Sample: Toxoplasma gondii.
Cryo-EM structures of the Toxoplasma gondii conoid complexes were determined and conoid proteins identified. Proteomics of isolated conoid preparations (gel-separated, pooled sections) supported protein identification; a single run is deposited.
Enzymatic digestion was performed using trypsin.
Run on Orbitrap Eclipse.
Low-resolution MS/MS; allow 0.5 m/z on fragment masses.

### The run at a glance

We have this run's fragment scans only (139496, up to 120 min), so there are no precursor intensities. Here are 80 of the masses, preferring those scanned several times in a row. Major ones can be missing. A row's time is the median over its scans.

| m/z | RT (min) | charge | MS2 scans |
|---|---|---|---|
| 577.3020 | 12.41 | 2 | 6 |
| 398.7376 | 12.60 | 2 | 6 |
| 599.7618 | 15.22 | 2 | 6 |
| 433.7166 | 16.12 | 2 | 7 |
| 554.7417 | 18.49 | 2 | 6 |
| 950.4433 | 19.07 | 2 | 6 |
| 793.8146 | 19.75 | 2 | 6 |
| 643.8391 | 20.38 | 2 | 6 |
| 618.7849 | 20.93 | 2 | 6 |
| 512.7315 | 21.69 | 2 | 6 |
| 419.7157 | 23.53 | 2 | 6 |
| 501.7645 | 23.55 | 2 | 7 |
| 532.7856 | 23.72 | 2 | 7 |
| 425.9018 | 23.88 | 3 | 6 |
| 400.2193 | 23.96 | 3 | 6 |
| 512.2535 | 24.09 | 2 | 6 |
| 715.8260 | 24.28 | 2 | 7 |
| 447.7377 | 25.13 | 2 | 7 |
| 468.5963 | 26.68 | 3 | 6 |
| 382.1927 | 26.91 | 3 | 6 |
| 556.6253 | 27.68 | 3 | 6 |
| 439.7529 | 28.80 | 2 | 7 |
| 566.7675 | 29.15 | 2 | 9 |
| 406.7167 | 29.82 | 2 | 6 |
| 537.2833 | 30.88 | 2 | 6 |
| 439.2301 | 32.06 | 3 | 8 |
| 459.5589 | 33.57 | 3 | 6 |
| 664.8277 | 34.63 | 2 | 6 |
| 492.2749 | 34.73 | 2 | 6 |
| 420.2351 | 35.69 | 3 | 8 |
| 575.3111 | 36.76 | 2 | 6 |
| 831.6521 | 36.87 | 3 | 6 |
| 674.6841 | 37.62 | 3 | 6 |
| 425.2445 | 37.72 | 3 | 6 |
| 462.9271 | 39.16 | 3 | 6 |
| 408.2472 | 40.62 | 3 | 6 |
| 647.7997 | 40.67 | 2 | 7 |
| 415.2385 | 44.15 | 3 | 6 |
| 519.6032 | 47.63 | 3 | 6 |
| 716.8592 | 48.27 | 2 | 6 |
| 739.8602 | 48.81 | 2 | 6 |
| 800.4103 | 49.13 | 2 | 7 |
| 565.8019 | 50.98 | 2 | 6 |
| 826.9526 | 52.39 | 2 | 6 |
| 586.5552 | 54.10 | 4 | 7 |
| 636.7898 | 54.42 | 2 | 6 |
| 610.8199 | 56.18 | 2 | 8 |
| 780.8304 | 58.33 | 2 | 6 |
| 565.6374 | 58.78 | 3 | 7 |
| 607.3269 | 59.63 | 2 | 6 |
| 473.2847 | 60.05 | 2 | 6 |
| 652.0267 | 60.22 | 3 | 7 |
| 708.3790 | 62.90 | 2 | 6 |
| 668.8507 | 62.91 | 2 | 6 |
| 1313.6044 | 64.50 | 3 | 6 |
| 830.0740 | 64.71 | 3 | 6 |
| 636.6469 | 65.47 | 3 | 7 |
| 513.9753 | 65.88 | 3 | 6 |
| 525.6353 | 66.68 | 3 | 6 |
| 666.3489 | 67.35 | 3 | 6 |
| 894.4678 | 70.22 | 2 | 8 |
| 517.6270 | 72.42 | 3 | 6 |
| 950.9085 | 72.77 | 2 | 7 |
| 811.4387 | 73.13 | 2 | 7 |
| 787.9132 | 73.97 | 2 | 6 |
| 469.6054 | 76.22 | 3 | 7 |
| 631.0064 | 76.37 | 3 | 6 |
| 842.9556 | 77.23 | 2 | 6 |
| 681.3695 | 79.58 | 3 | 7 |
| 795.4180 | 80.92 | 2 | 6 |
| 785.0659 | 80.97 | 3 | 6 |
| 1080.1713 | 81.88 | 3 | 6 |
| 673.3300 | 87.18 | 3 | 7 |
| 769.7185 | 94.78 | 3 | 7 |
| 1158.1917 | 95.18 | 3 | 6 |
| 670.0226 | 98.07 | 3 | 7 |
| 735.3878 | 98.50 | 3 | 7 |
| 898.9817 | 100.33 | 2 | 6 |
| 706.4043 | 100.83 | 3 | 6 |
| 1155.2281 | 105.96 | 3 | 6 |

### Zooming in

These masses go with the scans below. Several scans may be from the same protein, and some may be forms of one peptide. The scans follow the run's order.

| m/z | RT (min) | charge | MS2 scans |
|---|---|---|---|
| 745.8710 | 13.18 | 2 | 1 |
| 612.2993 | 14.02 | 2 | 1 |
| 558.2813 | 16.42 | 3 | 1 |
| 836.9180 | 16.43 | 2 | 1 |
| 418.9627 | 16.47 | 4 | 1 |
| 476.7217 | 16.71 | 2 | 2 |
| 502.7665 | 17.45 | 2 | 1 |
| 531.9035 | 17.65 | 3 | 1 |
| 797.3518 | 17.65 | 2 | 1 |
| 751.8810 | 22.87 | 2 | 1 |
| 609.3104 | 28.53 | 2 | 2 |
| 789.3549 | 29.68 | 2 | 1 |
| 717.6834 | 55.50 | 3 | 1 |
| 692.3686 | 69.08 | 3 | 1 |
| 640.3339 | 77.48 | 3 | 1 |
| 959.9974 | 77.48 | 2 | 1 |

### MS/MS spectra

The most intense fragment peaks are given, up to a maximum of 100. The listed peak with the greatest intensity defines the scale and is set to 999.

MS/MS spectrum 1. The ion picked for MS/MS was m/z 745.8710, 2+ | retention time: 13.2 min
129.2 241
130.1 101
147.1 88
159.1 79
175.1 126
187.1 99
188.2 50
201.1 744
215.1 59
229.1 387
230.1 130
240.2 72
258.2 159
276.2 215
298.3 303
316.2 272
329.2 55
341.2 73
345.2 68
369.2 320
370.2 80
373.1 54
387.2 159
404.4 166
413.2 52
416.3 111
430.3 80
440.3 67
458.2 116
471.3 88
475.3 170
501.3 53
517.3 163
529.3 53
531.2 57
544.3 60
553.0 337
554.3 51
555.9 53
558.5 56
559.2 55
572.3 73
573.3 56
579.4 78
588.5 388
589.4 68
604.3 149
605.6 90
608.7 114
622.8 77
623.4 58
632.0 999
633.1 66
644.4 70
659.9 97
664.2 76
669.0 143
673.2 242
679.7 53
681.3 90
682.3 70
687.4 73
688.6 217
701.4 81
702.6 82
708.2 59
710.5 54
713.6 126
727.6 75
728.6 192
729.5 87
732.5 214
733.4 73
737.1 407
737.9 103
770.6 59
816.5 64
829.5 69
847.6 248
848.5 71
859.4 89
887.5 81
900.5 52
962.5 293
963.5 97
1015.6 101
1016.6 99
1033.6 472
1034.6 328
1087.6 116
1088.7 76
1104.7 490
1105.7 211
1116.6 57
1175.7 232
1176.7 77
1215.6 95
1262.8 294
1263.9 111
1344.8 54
Likeliest peptide: DLSAAADDKEAKEK (secure)
Source protein: Uncharacterized protein (TGRH88_031650, A0A7J6KA61)
Peak annotations: 147.1 y1, 276.2 y2, 404.4 y3, 475.3 y4, 604.3 y5, 732.5 y6, 847.6 y7, 962.5 y8, 1033.6 y9, 517.3 y9^2, 1104.7 y10, 553.0 y10^2, 1175.7 y11, 588.5 y11^2, 1262.8 y12, 632.0 y12^2, 688.6 y13^2, 229.1 b2, 316.2 b3, 387.2 b4, 458.2 b5, 529.3 b6, 644.4 b7, 887.5 b9, 1087.6 b11, 1215.6 b12, 1344.8 b13, 673.2 b13^2, 129.2 y1-18, 258.2 y2-18, 829.5 y7-18, 1015.6 y9-18, 298.3 b3-18, 369.2 b4-18, 440.3 b5-18, 201.1 a2, 430.3 a5, 501.3 a6, 737.1 parent-18^2, 370.2 b4-18 iso1, 733.4 y6 iso1, 848.5 y7 iso1, 963.5 y8 iso1, 1034.6 y9 iso1, 1088.7 b11 iso1, 1105.7 y10 iso1, 1176.7 y11 iso1, 1263.9 y12 iso1

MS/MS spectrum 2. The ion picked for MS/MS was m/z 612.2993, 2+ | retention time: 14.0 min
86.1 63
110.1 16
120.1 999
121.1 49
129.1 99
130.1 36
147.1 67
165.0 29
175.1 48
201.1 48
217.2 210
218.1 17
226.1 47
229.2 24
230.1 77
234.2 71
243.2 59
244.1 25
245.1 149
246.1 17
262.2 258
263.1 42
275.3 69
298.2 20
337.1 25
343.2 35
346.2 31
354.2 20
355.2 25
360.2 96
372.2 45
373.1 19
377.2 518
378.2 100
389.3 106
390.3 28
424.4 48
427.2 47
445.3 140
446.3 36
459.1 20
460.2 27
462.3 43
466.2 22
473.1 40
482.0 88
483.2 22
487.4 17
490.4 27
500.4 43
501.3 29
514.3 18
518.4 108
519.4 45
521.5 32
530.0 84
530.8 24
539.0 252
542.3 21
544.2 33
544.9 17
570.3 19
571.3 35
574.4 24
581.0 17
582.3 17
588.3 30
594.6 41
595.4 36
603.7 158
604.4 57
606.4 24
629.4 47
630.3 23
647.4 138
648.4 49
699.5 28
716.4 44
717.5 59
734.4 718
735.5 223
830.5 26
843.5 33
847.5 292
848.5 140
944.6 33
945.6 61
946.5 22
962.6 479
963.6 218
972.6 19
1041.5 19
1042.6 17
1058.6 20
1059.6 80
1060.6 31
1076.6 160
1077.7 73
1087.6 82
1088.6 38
Likeliest peptide: FNDLSEENKK (secure)
Source protein: Uncharacterized protein (TGRH88_031650, A0A7J6KA61)
Peak annotations: 147.1 y1, 275.3 y2, 389.3 y3, 518.4 y4, 647.4 y5, 734.4 y6, 847.5 y7, 962.6 y8, 482.0 y8^2, 1076.6 y9, 539.0 y9^2, 262.2 b2, 377.2 b3, 490.4 b4, 129.1 y1-18, 500.4 y4-18, 629.4 y5-18, 716.4 y6-18, 717.5 y6-17, 830.5 y7-17, 944.6 y8-18, 945.6 y8-17, 1058.6 y9-18, 530.0 y9-18^2, 245.1 b2-17, 360.2 b3-17, 234.2 a2, 462.3 a4, 1059.6 b9-18 or y9-17, 603.7 parent-18^2, 86.1 immonium L/I, 378.2 b3 iso1, 390.3 y3 iso1, 519.4 y4 iso1, 648.4 y5 iso1, 735.5 y6 iso1, 848.5 y7 iso1, 946.5 y8-17 iso1, 963.6 y8 iso1

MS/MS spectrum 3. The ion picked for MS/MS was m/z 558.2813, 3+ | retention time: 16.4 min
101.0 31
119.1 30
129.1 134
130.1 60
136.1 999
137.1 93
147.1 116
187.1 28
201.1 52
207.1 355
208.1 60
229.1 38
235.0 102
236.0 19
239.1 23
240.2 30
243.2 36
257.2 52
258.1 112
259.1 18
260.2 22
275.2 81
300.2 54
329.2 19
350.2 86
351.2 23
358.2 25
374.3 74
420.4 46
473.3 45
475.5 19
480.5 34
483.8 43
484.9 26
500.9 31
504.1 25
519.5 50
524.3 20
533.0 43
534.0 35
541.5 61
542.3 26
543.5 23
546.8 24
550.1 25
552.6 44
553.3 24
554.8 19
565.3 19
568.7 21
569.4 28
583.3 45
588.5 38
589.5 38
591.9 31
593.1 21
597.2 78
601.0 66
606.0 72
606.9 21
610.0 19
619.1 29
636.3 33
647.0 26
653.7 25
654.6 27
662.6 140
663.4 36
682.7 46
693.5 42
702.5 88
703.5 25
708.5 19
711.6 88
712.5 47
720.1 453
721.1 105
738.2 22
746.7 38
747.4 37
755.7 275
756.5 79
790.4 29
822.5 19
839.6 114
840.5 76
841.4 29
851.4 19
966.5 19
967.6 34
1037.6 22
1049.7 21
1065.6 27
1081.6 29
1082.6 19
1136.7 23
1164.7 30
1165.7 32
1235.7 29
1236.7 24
Likeliest peptide: YADLENKHNDVVQK (secure)
Source protein: Uncharacterized protein (TGRH88_031650, A0A7J6KA61)
Peak annotations: 147.1 y1, 275.2 y2, 374.3 y3, 473.3 y4, 588.5 y5, 702.5 y6, 839.6 y7, 420.4 y7^2, 967.6 y8, 1081.6 y9, 541.5 y9^2, 606.0 y10^2, 662.6 y11^2, 720.1 y12^2, 755.7 y13^2, 235.0 b2, 350.2 b3, 129.1 y1-18, 258.1 y2-17, 207.1 a2, 136.1 immonium Y, 351.2 b3 iso1, 703.5 y6 iso1, 840.5 y7 iso1, 1082.6 y9 iso1

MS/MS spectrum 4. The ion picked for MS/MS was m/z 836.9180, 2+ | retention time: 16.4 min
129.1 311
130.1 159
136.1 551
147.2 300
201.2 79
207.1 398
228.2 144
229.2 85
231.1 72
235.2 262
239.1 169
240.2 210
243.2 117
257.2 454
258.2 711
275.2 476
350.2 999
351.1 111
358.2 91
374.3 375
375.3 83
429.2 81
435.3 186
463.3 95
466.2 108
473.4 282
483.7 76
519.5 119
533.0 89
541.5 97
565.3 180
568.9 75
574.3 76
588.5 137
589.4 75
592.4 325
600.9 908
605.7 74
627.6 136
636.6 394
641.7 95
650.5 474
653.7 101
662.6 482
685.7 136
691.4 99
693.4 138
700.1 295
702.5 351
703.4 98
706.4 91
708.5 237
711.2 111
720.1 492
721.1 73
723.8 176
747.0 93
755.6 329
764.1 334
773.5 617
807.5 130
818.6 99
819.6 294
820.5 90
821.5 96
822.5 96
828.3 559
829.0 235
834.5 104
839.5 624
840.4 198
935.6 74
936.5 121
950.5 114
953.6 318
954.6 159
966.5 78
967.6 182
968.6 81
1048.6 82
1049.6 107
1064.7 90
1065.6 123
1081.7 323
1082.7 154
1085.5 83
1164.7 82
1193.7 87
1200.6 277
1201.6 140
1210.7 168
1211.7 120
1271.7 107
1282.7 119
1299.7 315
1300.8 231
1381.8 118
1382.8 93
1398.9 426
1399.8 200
Same neutral mass as scan 3, in a different charge state and at about the same time. Shared peaks include scan 3's y6, y7, y8, y9, y9^2, y11^2, y12^2 and y13^2.
Likeliest peptide: YADLENKHNDVVQK (secure)
Source protein: Uncharacterized protein (TGRH88_031650, A0A7J6KA61)
Peak annotations: 147.2 y1, 275.2 y2, 374.3 y3, 473.4 y4, 588.5 y5, 702.5 y6, 839.5 y7, 967.6 y8, 1081.7 y9, 541.5 y9^2, 1210.7 y10, 662.6 y11^2, 720.1 y12^2, 755.6 y13^2, 235.2 b2, 350.2 b3, 463.3 b4, 592.4 b5, 706.4 b6, 834.5 b7, 1085.5 b9, 1200.6 b10, 600.9 b10^2, 1299.7 b11, 650.5 b11^2, 1398.9 b12, 700.1 b12^2, 764.1 b13^2, 129.1 y1-18, 257.2 y2-18, 258.2 y2-17, 821.5 y7-18, 822.5 y7-17, 950.5 y8-17, 1193.7 y10-17, 574.3 b5-18, 953.6 b8-18, 1282.7 b11-17, 1381.8 b12-17, 207.1 a2, 435.3 a4, 1271.7 a11, 828.3 parent-18^2, 351.1 b3 iso1, 375.3 y3 iso1, 703.4 y6 iso1, 840.4 y7 iso1, 968.6 y8 iso1, 1082.7 y9 iso1, 1201.6 b10 iso1, 1211.7 y10 iso1, 1300.8 b11 iso1, 1382.8 b12-17 iso1, 1399.8 b12 iso1

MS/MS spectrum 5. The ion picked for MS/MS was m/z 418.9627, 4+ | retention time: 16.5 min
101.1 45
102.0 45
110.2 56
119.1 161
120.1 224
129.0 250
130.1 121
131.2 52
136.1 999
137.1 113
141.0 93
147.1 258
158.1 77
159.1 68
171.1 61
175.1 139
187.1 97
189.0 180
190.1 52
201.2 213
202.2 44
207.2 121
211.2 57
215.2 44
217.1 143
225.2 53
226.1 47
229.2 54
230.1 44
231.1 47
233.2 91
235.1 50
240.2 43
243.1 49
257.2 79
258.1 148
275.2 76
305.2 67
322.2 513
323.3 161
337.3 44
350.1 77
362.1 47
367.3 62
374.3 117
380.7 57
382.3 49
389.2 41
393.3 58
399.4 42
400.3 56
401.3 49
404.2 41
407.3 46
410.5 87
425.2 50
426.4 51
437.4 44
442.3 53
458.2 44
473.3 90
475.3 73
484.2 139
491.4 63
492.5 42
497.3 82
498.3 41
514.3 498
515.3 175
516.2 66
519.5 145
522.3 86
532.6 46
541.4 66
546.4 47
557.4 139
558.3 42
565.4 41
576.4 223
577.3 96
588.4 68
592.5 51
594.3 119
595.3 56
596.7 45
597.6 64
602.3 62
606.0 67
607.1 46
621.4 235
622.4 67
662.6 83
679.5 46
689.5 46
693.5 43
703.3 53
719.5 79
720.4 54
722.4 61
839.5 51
The same neutral mass as scan 4, at another charge and at about the same time. Recurring here: that scan's b3, y1, y2, y3, y4, y5, y7 and y11^2.
Likeliest peptide: YADLENKHNDVVQK (secure)
Source protein: Uncharacterized protein (TGRH88_031650, A0A7J6KA61)
Peak annotations: 147.1 y1, 275.2 y2, 374.3 y3, 473.3 y4, 588.4 y5, 839.5 y7, 484.2 y8^2, 662.6 y11^2, 235.1 b2, 350.1 b3, 129.0 y1-18, 258.1 y2-17, 217.1 b2-18, 207.2 a2, 322.2 a3, 110.2 immonium H, 136.1 immonium Y

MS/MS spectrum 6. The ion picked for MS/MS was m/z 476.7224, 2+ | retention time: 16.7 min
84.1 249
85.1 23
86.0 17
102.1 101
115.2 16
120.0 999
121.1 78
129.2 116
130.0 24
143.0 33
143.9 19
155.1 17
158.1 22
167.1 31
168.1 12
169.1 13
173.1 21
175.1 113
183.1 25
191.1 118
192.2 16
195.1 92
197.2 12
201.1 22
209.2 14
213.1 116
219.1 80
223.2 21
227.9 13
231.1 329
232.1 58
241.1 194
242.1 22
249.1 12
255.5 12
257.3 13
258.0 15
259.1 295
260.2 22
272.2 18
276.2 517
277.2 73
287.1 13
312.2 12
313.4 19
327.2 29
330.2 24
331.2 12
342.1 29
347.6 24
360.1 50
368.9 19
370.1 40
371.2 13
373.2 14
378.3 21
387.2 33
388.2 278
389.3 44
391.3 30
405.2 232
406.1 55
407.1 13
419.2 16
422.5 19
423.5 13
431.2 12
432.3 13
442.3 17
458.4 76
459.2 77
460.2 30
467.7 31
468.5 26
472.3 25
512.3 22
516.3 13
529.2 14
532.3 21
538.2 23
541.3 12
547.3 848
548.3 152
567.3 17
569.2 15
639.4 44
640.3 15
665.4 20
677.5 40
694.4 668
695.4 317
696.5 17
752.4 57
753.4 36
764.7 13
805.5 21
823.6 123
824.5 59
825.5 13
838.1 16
Likeliest peptide: EEFAAETR (secure)
Source protein: Uncharacterized protein (TGRH88_031650, A0A7J6KA61)
Peak annotations: 175.1 y1, 276.2 y2, 405.2 y3, 547.3 y5, 694.4 y6, 823.6 y7, 259.1 b2, 548.3 b5, 158.1 y1-17, 387.2 y3-18, 458.4 y4-18, 241.1 b2-18, 388.2 b3-18, 102.1 a1, 231.1 a2, 378.3 a3, 120.0 immonium F, 389.3 b3-18 iso1, 695.4 y6 iso1, 824.5 y7 iso1

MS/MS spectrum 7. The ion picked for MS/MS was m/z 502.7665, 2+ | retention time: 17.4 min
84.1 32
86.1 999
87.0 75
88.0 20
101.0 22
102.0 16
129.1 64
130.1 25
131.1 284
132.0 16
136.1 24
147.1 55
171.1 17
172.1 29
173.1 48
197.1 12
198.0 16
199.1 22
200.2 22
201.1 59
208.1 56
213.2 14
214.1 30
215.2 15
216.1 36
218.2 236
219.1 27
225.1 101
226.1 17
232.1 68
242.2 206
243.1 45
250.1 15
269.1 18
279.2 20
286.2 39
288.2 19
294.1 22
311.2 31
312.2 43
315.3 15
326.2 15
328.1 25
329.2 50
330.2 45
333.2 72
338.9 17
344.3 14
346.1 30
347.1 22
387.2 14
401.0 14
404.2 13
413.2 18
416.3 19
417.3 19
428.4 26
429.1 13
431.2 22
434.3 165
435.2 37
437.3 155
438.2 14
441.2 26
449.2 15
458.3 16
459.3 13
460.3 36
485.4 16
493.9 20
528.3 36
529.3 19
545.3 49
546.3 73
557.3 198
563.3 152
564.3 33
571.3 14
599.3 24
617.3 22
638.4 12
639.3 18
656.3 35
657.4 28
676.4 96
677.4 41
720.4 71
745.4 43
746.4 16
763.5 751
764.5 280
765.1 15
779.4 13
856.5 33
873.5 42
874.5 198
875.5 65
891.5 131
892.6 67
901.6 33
Likeliest peptide: IQSLETDAK (secure)
Source protein: Uncharacterized protein (TGRH88_031650, A0A7J6KA61)
Peak annotations: 147.1 y1, 218.2 y2, 333.2 y3, 434.3 y4, 563.3 y5, 676.4 y6, 763.5 y7, 891.5 y8, 242.2 b2, 329.2 b3, 200.2 y2-18, 201.1 y2-17, 545.3 y5-18, 546.3 y5-17, 745.4 y7-18, 873.5 y8-18, 874.5 y8-17, 437.3 y8-18^2, 225.1 b2-17, 311.2 b3-18, 312.2 b3-17, 214.1 a2, 435.2 y4 iso1, 564.3 y5 iso1, 677.4 y6 iso1, 764.5 y7 iso1, 875.5 y8-17 iso1, 892.6 y8 iso1

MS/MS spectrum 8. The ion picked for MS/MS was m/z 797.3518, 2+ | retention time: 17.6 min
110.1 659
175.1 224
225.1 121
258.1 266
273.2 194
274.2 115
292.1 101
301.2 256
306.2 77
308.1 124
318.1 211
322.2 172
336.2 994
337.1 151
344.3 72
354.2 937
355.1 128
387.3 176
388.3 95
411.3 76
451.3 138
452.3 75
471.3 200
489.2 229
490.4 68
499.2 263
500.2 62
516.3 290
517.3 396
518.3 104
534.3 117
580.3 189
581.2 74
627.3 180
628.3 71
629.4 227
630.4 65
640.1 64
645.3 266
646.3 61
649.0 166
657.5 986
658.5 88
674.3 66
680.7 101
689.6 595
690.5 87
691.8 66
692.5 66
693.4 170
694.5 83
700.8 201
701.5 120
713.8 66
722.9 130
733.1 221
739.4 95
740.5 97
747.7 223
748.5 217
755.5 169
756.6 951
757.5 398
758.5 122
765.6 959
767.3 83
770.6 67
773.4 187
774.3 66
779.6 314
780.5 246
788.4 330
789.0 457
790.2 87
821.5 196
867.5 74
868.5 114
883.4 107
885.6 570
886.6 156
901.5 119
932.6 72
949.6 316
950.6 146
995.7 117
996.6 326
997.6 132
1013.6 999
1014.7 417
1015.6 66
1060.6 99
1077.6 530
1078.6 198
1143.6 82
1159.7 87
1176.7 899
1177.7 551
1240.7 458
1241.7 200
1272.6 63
Likeliest peptide: ESHYQQQLEEM[Oxidation]R (secure)
Source protein: Uncharacterized protein (TGRH88_031650, A0A7J6KA61)
Peak annotations: 175.1 y1, 322.2 y2, 451.3 y3, 580.3 y4, 693.4 y5, 821.5 y6, 411.3 y6^2, 949.6 y7, 1077.6 y8, 1240.7 y9, 689.6 y10^2, 733.1 y11^2, 354.2 b3, 517.3 b4, 645.3 b5, 773.4 b6, 901.5 b7, 1143.6 b9, 1272.6 b10, 932.6 y7-17, 1060.6 y8-17, 336.2 b3-18, 499.2 b4-18, 627.3 b5-18, 755.5 b6-18, 883.4 b7-18, 996.6 b8-18, 788.4 parent-18^2, 110.1 immonium H, 355.1 b3 iso1, 500.2 b4-18 iso1, 518.3 b4 iso1, 581.2 y4 iso1, 646.3 b5 iso1, 694.5 y5 iso1, 774.3 b6 iso1, 950.6 y7 iso1, 997.6 b8-18 iso1, 1078.6 y8 iso1, 1241.7 y9 iso1

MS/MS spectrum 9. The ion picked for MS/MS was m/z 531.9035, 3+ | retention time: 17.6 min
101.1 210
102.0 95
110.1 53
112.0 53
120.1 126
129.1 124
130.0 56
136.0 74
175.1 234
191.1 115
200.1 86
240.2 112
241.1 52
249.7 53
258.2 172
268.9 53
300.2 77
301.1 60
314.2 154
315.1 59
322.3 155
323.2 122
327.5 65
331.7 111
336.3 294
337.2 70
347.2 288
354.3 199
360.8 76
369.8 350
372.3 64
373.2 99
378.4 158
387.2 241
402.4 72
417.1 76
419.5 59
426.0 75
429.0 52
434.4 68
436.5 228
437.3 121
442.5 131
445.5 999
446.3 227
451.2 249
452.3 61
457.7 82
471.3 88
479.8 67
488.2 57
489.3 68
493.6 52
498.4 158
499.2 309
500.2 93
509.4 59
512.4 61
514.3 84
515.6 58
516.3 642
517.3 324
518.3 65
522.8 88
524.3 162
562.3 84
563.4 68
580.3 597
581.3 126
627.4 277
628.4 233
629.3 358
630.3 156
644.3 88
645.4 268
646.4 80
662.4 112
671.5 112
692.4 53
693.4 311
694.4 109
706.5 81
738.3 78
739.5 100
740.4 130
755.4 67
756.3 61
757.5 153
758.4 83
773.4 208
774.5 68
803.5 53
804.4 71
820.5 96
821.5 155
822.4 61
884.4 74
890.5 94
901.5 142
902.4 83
The same neutral mass as scan 8, in a different charge state and at about the same time. Shared peaks include scan 8's b6, b7, y1, y2, y3, y4, y5 and y6.
Likeliest peptide: ESHYQQQLEEM[Oxidation]R (secure)
Source protein: Uncharacterized protein (TGRH88_031650, A0A7J6KA61)
Peak annotations: 175.1 y1, 322.3 y2, 451.2 y3, 580.3 y4, 693.4 y5, 821.5 y6, 645.4 b5, 773.4 b6, 387.2 b6^2, 901.5 b7, 562.3 y4-18, 803.5 y6-18, 804.4 y6-17, 499.2 b4-18, 627.4 b5-18, 755.4 b6-18, 378.4 b6-18^2, 884.4 b7-17, 110.1 immonium H, 452.3 y3 iso1, 500.2 b4-18 iso1, 581.3 y4 iso1, 646.4 b5 iso1, 694.4 y5 iso1, 774.5 b6 iso1, 822.4 y6 iso1, 902.4 b7 iso1

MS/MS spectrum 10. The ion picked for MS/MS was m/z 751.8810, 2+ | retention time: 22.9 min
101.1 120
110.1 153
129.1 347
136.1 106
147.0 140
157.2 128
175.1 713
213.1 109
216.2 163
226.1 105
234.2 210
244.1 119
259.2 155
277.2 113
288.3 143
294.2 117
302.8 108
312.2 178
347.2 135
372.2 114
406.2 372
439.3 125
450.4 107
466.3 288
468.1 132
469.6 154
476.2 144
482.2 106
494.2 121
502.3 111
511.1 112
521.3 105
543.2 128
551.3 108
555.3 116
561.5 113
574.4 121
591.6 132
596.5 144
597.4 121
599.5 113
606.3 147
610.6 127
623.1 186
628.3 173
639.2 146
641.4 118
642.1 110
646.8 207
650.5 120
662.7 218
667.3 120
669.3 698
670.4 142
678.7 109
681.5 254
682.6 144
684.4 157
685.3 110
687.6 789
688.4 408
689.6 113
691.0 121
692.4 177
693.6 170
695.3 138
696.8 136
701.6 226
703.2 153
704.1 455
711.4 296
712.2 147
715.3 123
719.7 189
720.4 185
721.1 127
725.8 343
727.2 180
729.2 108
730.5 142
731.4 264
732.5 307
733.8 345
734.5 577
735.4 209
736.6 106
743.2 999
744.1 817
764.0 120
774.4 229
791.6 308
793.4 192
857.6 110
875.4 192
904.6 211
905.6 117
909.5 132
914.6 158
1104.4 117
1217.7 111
Likeliest peptide: ERNAQIEALSSER (probable)
Source protein: Uncharacterized protein (TGRH88_031650, A0A7J6KA61)
Peak annotations: 175.1 y1, 662.7 y6, 791.6 y7, 904.6 y8, 1217.7 y11, 687.6 y12^2, 599.5 b5, 157.2 y1-18, 574.4 y5-17, 372.2 a3, 743.2 parent-18^2, 905.6 y8 iso1

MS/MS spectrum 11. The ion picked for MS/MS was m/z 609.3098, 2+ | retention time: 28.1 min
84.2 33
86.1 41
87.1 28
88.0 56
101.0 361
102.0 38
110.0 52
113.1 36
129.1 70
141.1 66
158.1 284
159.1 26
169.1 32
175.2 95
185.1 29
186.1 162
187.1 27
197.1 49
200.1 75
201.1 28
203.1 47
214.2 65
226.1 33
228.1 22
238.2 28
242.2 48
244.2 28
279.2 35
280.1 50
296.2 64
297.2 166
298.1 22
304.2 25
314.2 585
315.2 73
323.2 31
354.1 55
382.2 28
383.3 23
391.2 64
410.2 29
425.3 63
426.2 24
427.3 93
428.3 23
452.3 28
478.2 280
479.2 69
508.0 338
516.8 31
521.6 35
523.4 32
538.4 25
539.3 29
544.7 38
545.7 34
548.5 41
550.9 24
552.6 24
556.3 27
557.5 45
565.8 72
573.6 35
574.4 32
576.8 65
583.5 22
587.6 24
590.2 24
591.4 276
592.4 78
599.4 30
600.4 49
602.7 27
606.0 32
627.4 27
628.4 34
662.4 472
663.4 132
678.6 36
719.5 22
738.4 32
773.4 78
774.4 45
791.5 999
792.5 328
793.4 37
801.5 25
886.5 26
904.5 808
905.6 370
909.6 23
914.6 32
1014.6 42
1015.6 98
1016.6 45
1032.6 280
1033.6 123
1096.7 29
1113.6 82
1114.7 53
Relative to scan 10, this peptide measures about 285.14 Da lighter. Shared peaks include scan 10's y1, y6, y7 and y8. Shifted by that mass: scan 10's b5 to 314.2 (b3 here).
Likeliest peptide: NAQIEALSSER (secure)
Source protein: Uncharacterized protein (TGRH88_031650, A0A7J6KA61)
Peak annotations: 175.2 y1, 304.2 y2, 391.2 y3, 478.2 y4, 591.4 y5, 662.4 y6, 791.5 y7, 904.5 y8, 1032.6 y9, 186.1 b2, 314.2 b3, 427.3 b4, 556.3 b5, 627.4 b6, 914.6 b9, 773.4 y7-18, 1014.6 y9-18, 508.0 y9-18^2, 169.1 b2-17, 297.2 b3-17, 410.2 b4-17, 538.4 b5-18, 539.3 b5-17, 599.4 a6, 158.1 a2 or y1-17, 1015.6 y9-17 or a10, 86.1 immonium L/I, 428.3 b4 iso1, 479.2 y4 iso1, 592.4 y5 iso1, 663.4 y6 iso1, 792.5 y7 iso1, 905.6 y8 iso1, 1033.6 y9 iso1

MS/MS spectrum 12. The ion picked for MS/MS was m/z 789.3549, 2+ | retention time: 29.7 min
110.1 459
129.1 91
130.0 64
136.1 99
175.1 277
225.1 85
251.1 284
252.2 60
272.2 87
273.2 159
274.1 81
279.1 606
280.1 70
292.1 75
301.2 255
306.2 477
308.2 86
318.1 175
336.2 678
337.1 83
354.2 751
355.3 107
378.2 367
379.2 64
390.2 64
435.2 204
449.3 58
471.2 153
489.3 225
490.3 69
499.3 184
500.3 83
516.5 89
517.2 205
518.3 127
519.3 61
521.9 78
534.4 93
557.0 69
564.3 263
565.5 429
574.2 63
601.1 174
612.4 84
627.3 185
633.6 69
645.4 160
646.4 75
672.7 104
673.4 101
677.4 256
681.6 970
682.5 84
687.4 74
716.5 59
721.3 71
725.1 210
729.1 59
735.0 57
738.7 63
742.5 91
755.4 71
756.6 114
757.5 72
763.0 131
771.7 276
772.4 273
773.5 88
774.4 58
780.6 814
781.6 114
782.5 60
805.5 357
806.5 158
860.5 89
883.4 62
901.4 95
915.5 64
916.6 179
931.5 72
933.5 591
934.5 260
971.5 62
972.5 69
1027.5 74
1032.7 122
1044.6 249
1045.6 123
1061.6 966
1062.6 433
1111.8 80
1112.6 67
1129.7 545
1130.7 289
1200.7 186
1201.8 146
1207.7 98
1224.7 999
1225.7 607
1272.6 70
Against scan 9, the neutral mass is about 15.99 Da lighter. Shared peaks include scan 9's b5, b7 and y1. Moved by the same mass: that scan's y2 to 306.2, y3 to 435.2, y4 to 564.3, y5 to 677.4, y6 to 805.5.
Likeliest peptide: ESHYQQQLEEMR (secure)
Source protein: Uncharacterized protein (TGRH88_031650, A0A7J6KA61)
Peak annotations: 175.1 y1, 306.2 y2, 435.2 y3, 564.3 y4, 677.4 y5, 805.5 y6, 933.5 y7, 1061.6 y8, 1224.7 y9, 681.6 y10^2, 725.1 y11^2, 354.2 b3, 517.2 b4, 645.4 b5, 901.4 b7, 1272.6 b10, 915.5 y7-18, 1044.6 y8-17, 336.2 b3-18, 499.3 b4-18, 627.3 b5-18, 755.4 b6-18, 883.4 b7-18, 489.3 a4, 780.6 parent-18^2, 110.1 immonium H, 136.1 immonium Y, 355.3 b3 iso1, 500.3 b4-18 iso1, 646.4 b5 iso1, 806.5 y6 iso1, 934.5 y7 iso1, 1045.6 y8-17 iso1, 1062.6 y8 iso1, 1225.7 y9 iso1

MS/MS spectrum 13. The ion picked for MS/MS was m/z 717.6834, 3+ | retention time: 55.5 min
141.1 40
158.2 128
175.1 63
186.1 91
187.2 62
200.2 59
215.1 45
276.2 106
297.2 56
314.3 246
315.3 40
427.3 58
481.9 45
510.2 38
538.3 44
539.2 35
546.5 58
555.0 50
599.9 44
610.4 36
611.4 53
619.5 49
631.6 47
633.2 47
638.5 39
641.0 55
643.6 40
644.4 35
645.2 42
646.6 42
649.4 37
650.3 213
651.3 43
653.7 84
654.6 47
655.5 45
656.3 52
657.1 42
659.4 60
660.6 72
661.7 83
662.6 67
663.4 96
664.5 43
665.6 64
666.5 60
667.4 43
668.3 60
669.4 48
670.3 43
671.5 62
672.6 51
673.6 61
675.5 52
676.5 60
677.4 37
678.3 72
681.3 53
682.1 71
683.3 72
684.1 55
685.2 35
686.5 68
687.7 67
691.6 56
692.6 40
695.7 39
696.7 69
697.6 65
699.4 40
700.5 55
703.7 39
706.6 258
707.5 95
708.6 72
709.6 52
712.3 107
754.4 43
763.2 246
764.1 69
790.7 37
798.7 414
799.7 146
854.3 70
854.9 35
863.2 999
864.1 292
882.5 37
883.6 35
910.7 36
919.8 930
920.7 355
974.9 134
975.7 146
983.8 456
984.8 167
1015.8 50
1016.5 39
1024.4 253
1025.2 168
Compared with scan 11, the neutral mass is about 933.42 Da heavier. The peaks in common include that scan's b2, b3, b4 and y1.
Likeliest peptide: NAQIEALSSEREEFAAETR (secure)
Source protein: Uncharacterized protein (TGRH88_031650, A0A7J6KA61)
Peak annotations: 175.1 y1, 276.2 y2, 706.6 y12^2, 763.2 y13^2, 798.7 y14^2, 863.2 y15^2, 919.8 y16^2, 983.8 y17^2, 186.1 b2, 314.3 b3, 427.3 b4, 158.2 a2 or y1-17

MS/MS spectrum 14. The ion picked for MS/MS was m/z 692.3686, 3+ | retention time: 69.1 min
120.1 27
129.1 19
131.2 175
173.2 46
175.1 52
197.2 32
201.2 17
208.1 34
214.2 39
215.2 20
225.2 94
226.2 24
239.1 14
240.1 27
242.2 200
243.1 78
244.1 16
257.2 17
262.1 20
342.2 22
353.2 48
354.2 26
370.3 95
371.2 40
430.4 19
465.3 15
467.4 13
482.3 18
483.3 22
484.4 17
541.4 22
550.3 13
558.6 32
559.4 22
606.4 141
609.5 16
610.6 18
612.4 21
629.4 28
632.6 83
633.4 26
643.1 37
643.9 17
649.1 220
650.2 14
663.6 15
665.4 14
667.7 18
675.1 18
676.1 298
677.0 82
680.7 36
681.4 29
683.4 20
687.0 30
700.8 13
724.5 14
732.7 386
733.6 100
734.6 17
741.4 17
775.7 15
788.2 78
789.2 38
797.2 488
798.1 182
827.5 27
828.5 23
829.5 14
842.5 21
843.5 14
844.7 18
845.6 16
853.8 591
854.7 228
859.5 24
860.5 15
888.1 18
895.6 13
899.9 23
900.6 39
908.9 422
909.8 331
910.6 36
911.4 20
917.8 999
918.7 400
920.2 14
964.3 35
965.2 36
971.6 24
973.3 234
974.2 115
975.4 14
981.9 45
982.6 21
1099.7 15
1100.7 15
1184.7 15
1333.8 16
Likeliest peptide: LQQLELSFQETEANLRR (secure)
Source protein: Uncharacterized protein (TGRH88_031650, A0A7J6KA61)
Peak annotations: 175.1 y1, 629.4 y5, 859.5 y7, 632.6 y10^2, 676.1 y11^2, 732.7 y12^2, 797.2 y13^2, 853.8 y14^2, 917.8 y15^2, 981.9 y16^2, 242.2 b2, 370.3 b3, 483.3 b4, 541.4 y4-17, 842.5 y7-17, 225.2 b2-17, 353.2 b3-17, 214.2 a2, 342.2 a3, 606.4 y15-18^3 or y15-17^3, 649.1 y16-18^3 or y16-17^3, 908.9 y15-18^2 or y15-17^2, 120.1 immonium F, 843.5 y7-17 iso1, 860.5 y7 iso1

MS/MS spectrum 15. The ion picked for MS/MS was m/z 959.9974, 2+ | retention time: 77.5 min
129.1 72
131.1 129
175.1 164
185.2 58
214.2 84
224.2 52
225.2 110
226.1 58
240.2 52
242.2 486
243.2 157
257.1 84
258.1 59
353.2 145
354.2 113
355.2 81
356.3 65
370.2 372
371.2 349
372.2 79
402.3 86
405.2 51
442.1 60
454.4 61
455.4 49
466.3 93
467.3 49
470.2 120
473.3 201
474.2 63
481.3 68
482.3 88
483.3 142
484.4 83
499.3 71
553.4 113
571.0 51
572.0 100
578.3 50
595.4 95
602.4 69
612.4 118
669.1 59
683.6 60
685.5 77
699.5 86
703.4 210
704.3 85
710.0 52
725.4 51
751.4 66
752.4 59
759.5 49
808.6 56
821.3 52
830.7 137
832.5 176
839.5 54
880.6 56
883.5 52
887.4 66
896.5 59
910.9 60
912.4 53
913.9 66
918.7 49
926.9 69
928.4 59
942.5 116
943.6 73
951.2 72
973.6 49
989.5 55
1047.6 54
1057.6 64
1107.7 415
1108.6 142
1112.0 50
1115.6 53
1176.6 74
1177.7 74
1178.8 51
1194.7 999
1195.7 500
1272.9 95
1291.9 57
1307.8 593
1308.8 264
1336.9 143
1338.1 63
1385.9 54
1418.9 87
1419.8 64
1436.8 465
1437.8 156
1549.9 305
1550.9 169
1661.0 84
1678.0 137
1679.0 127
Compared with scan 14, the neutral mass is about 156.10 Da lighter. The peaks in common include that scan's b2, b3, b4 and y1. Moved by the same mass, divided by the ion's charge: scan 14's y5 to 473.3 (y4 here), y7 to 703.4 (y6 here), y15^2 to 839.5 (y14^2 here).
Likeliest peptide: LQQLELSFQETEANLR (secure)
Source protein: Uncharacterized protein (TGRH88_031650, A0A7J6KA61)
Peak annotations: 175.1 y1, 402.3 y3, 473.3 y4, 602.4 y5, 703.4 y6, 832.5 y7, 1107.7 y9, 1194.7 y10, 1307.8 y11, 1436.8 y12, 1549.9 y13, 1678.0 y14, 839.5 y14^2, 242.2 b2, 370.2 b3, 483.3 b4, 612.4 b5, 725.4 b6, 685.5 y6-18, 1176.6 y10-18, 1177.7 y10-17, 830.7 y14-18^2, 224.2 b2-18, 225.2 b2-17, 353.2 b3-17, 466.3 b4-17, 595.4 b5-17, 214.2 a2, 942.5 b8-17 or y8-18, 1418.9 y12-18 or a12, 951.2 parent-18^2, 474.2 y4 iso1, 704.3 y6 iso1, 1108.6 y9 iso1, 1178.8 y10-17 iso1, 1195.7 y10 iso1, 1308.8 y11 iso1, 1437.8 y12 iso1, 1550.9 y13 iso1, 1679.0 y14 iso1

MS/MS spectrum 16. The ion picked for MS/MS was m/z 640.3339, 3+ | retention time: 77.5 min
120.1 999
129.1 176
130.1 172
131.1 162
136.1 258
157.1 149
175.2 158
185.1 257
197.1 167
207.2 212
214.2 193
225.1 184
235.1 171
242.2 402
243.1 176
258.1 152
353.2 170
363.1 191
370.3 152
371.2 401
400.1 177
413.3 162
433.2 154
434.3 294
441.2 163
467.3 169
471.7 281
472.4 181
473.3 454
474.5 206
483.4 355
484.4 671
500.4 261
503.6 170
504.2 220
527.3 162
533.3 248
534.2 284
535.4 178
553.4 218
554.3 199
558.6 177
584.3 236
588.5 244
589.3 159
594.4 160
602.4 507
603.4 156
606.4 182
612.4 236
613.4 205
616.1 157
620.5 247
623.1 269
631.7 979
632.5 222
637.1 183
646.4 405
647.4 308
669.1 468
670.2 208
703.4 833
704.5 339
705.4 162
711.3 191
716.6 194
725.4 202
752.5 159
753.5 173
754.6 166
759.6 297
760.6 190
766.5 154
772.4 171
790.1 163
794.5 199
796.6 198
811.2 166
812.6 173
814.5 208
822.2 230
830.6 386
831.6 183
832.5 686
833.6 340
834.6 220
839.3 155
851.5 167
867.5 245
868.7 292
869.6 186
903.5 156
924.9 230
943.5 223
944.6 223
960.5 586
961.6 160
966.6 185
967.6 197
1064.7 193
The same neutral mass as scan 15, in a different charge state and at about the same time. Shared peaks include that scan's b4, b5, b6, y1, y4, y5, y6 and y7.
Likeliest peptide: LQQLELSFQETEANLR (secure)
Source protein: Uncharacterized protein (TGRH88_031650, A0A7J6KA61)
Peak annotations: 175.2 y1, 473.3 y4, 602.4 y5, 703.4 y6, 832.5 y7, 960.5 y8, 903.5 y15^2, 242.2 b2, 370.3 b3, 483.4 b4, 612.4 b5, 725.4 b6, 759.6 b13^2, 814.5 y7-18, 594.4 b5-18, 794.5 b7-18, 120.1 immonium F, 603.4 y5 iso1, 704.5 y6 iso1, 833.6 y7 iso1, 961.6 y8 iso1

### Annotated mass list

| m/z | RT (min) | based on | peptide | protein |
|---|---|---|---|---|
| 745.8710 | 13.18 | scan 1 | DLSAAADDKEAKEK | Uncharacterized protein (A0A7J6KA61) |
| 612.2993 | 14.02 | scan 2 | FNDLSEENKK | Uncharacterized protein (A0A7J6KA61) |
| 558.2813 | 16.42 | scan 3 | YADLENKHNDVVQK | Uncharacterized protein (A0A7J6KA61) |
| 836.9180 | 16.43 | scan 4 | YADLENKHNDVVQK | Uncharacterized protein (A0A7J6KA61) |
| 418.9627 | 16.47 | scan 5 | YADLENKHNDVVQK | Uncharacterized protein (A0A7J6KA61) |
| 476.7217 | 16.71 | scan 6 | EEFAAETR | Uncharacterized protein (A0A7J6KA61) |
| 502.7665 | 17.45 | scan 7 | IQSLETDAK | Uncharacterized protein (A0A7J6KA61) |
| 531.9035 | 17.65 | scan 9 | ESHYQQQLEEM[Oxidation]R | Uncharacterized protein (A0A7J6KA61) |
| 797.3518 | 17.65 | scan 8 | ESHYQQQLEEM[Oxidation]R | Uncharacterized protein (A0A7J6KA61) |
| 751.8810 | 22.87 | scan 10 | ERNAQIEALSSER | Uncharacterized protein (A0A7J6KA61) |
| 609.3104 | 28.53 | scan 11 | NAQIEALSSER | Uncharacterized protein (A0A7J6KA61) |
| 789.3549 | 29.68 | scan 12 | ESHYQQQLEEMR | Uncharacterized protein (A0A7J6KA61) |
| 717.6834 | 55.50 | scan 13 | NAQIEALSSEREEFAAETR | Uncharacterized protein (A0A7J6KA61) |
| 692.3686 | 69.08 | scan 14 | LQQLELSFQETEANLRR | Uncharacterized protein (A0A7J6KA61) |
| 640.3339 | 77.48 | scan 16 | LQQLELSFQETEANLR | Uncharacterized protein (A0A7J6KA61) |
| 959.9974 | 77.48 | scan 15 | LQQLELSFQETEANLR | Uncharacterized protein (A0A7J6KA61) |

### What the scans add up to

- Scans 1, 2, 3, 4, 5, 6, 7, 8, 9, 10, 11, 12, 13, 14, 15 and 16: 11 peptides of Uncharacterized protein (TGRH88_031650, A0A7J6KA61). These scans cover residues 753-773, 802-813, 834-850, 927-935, 962-985 and 989-1002 of its 1232 residues.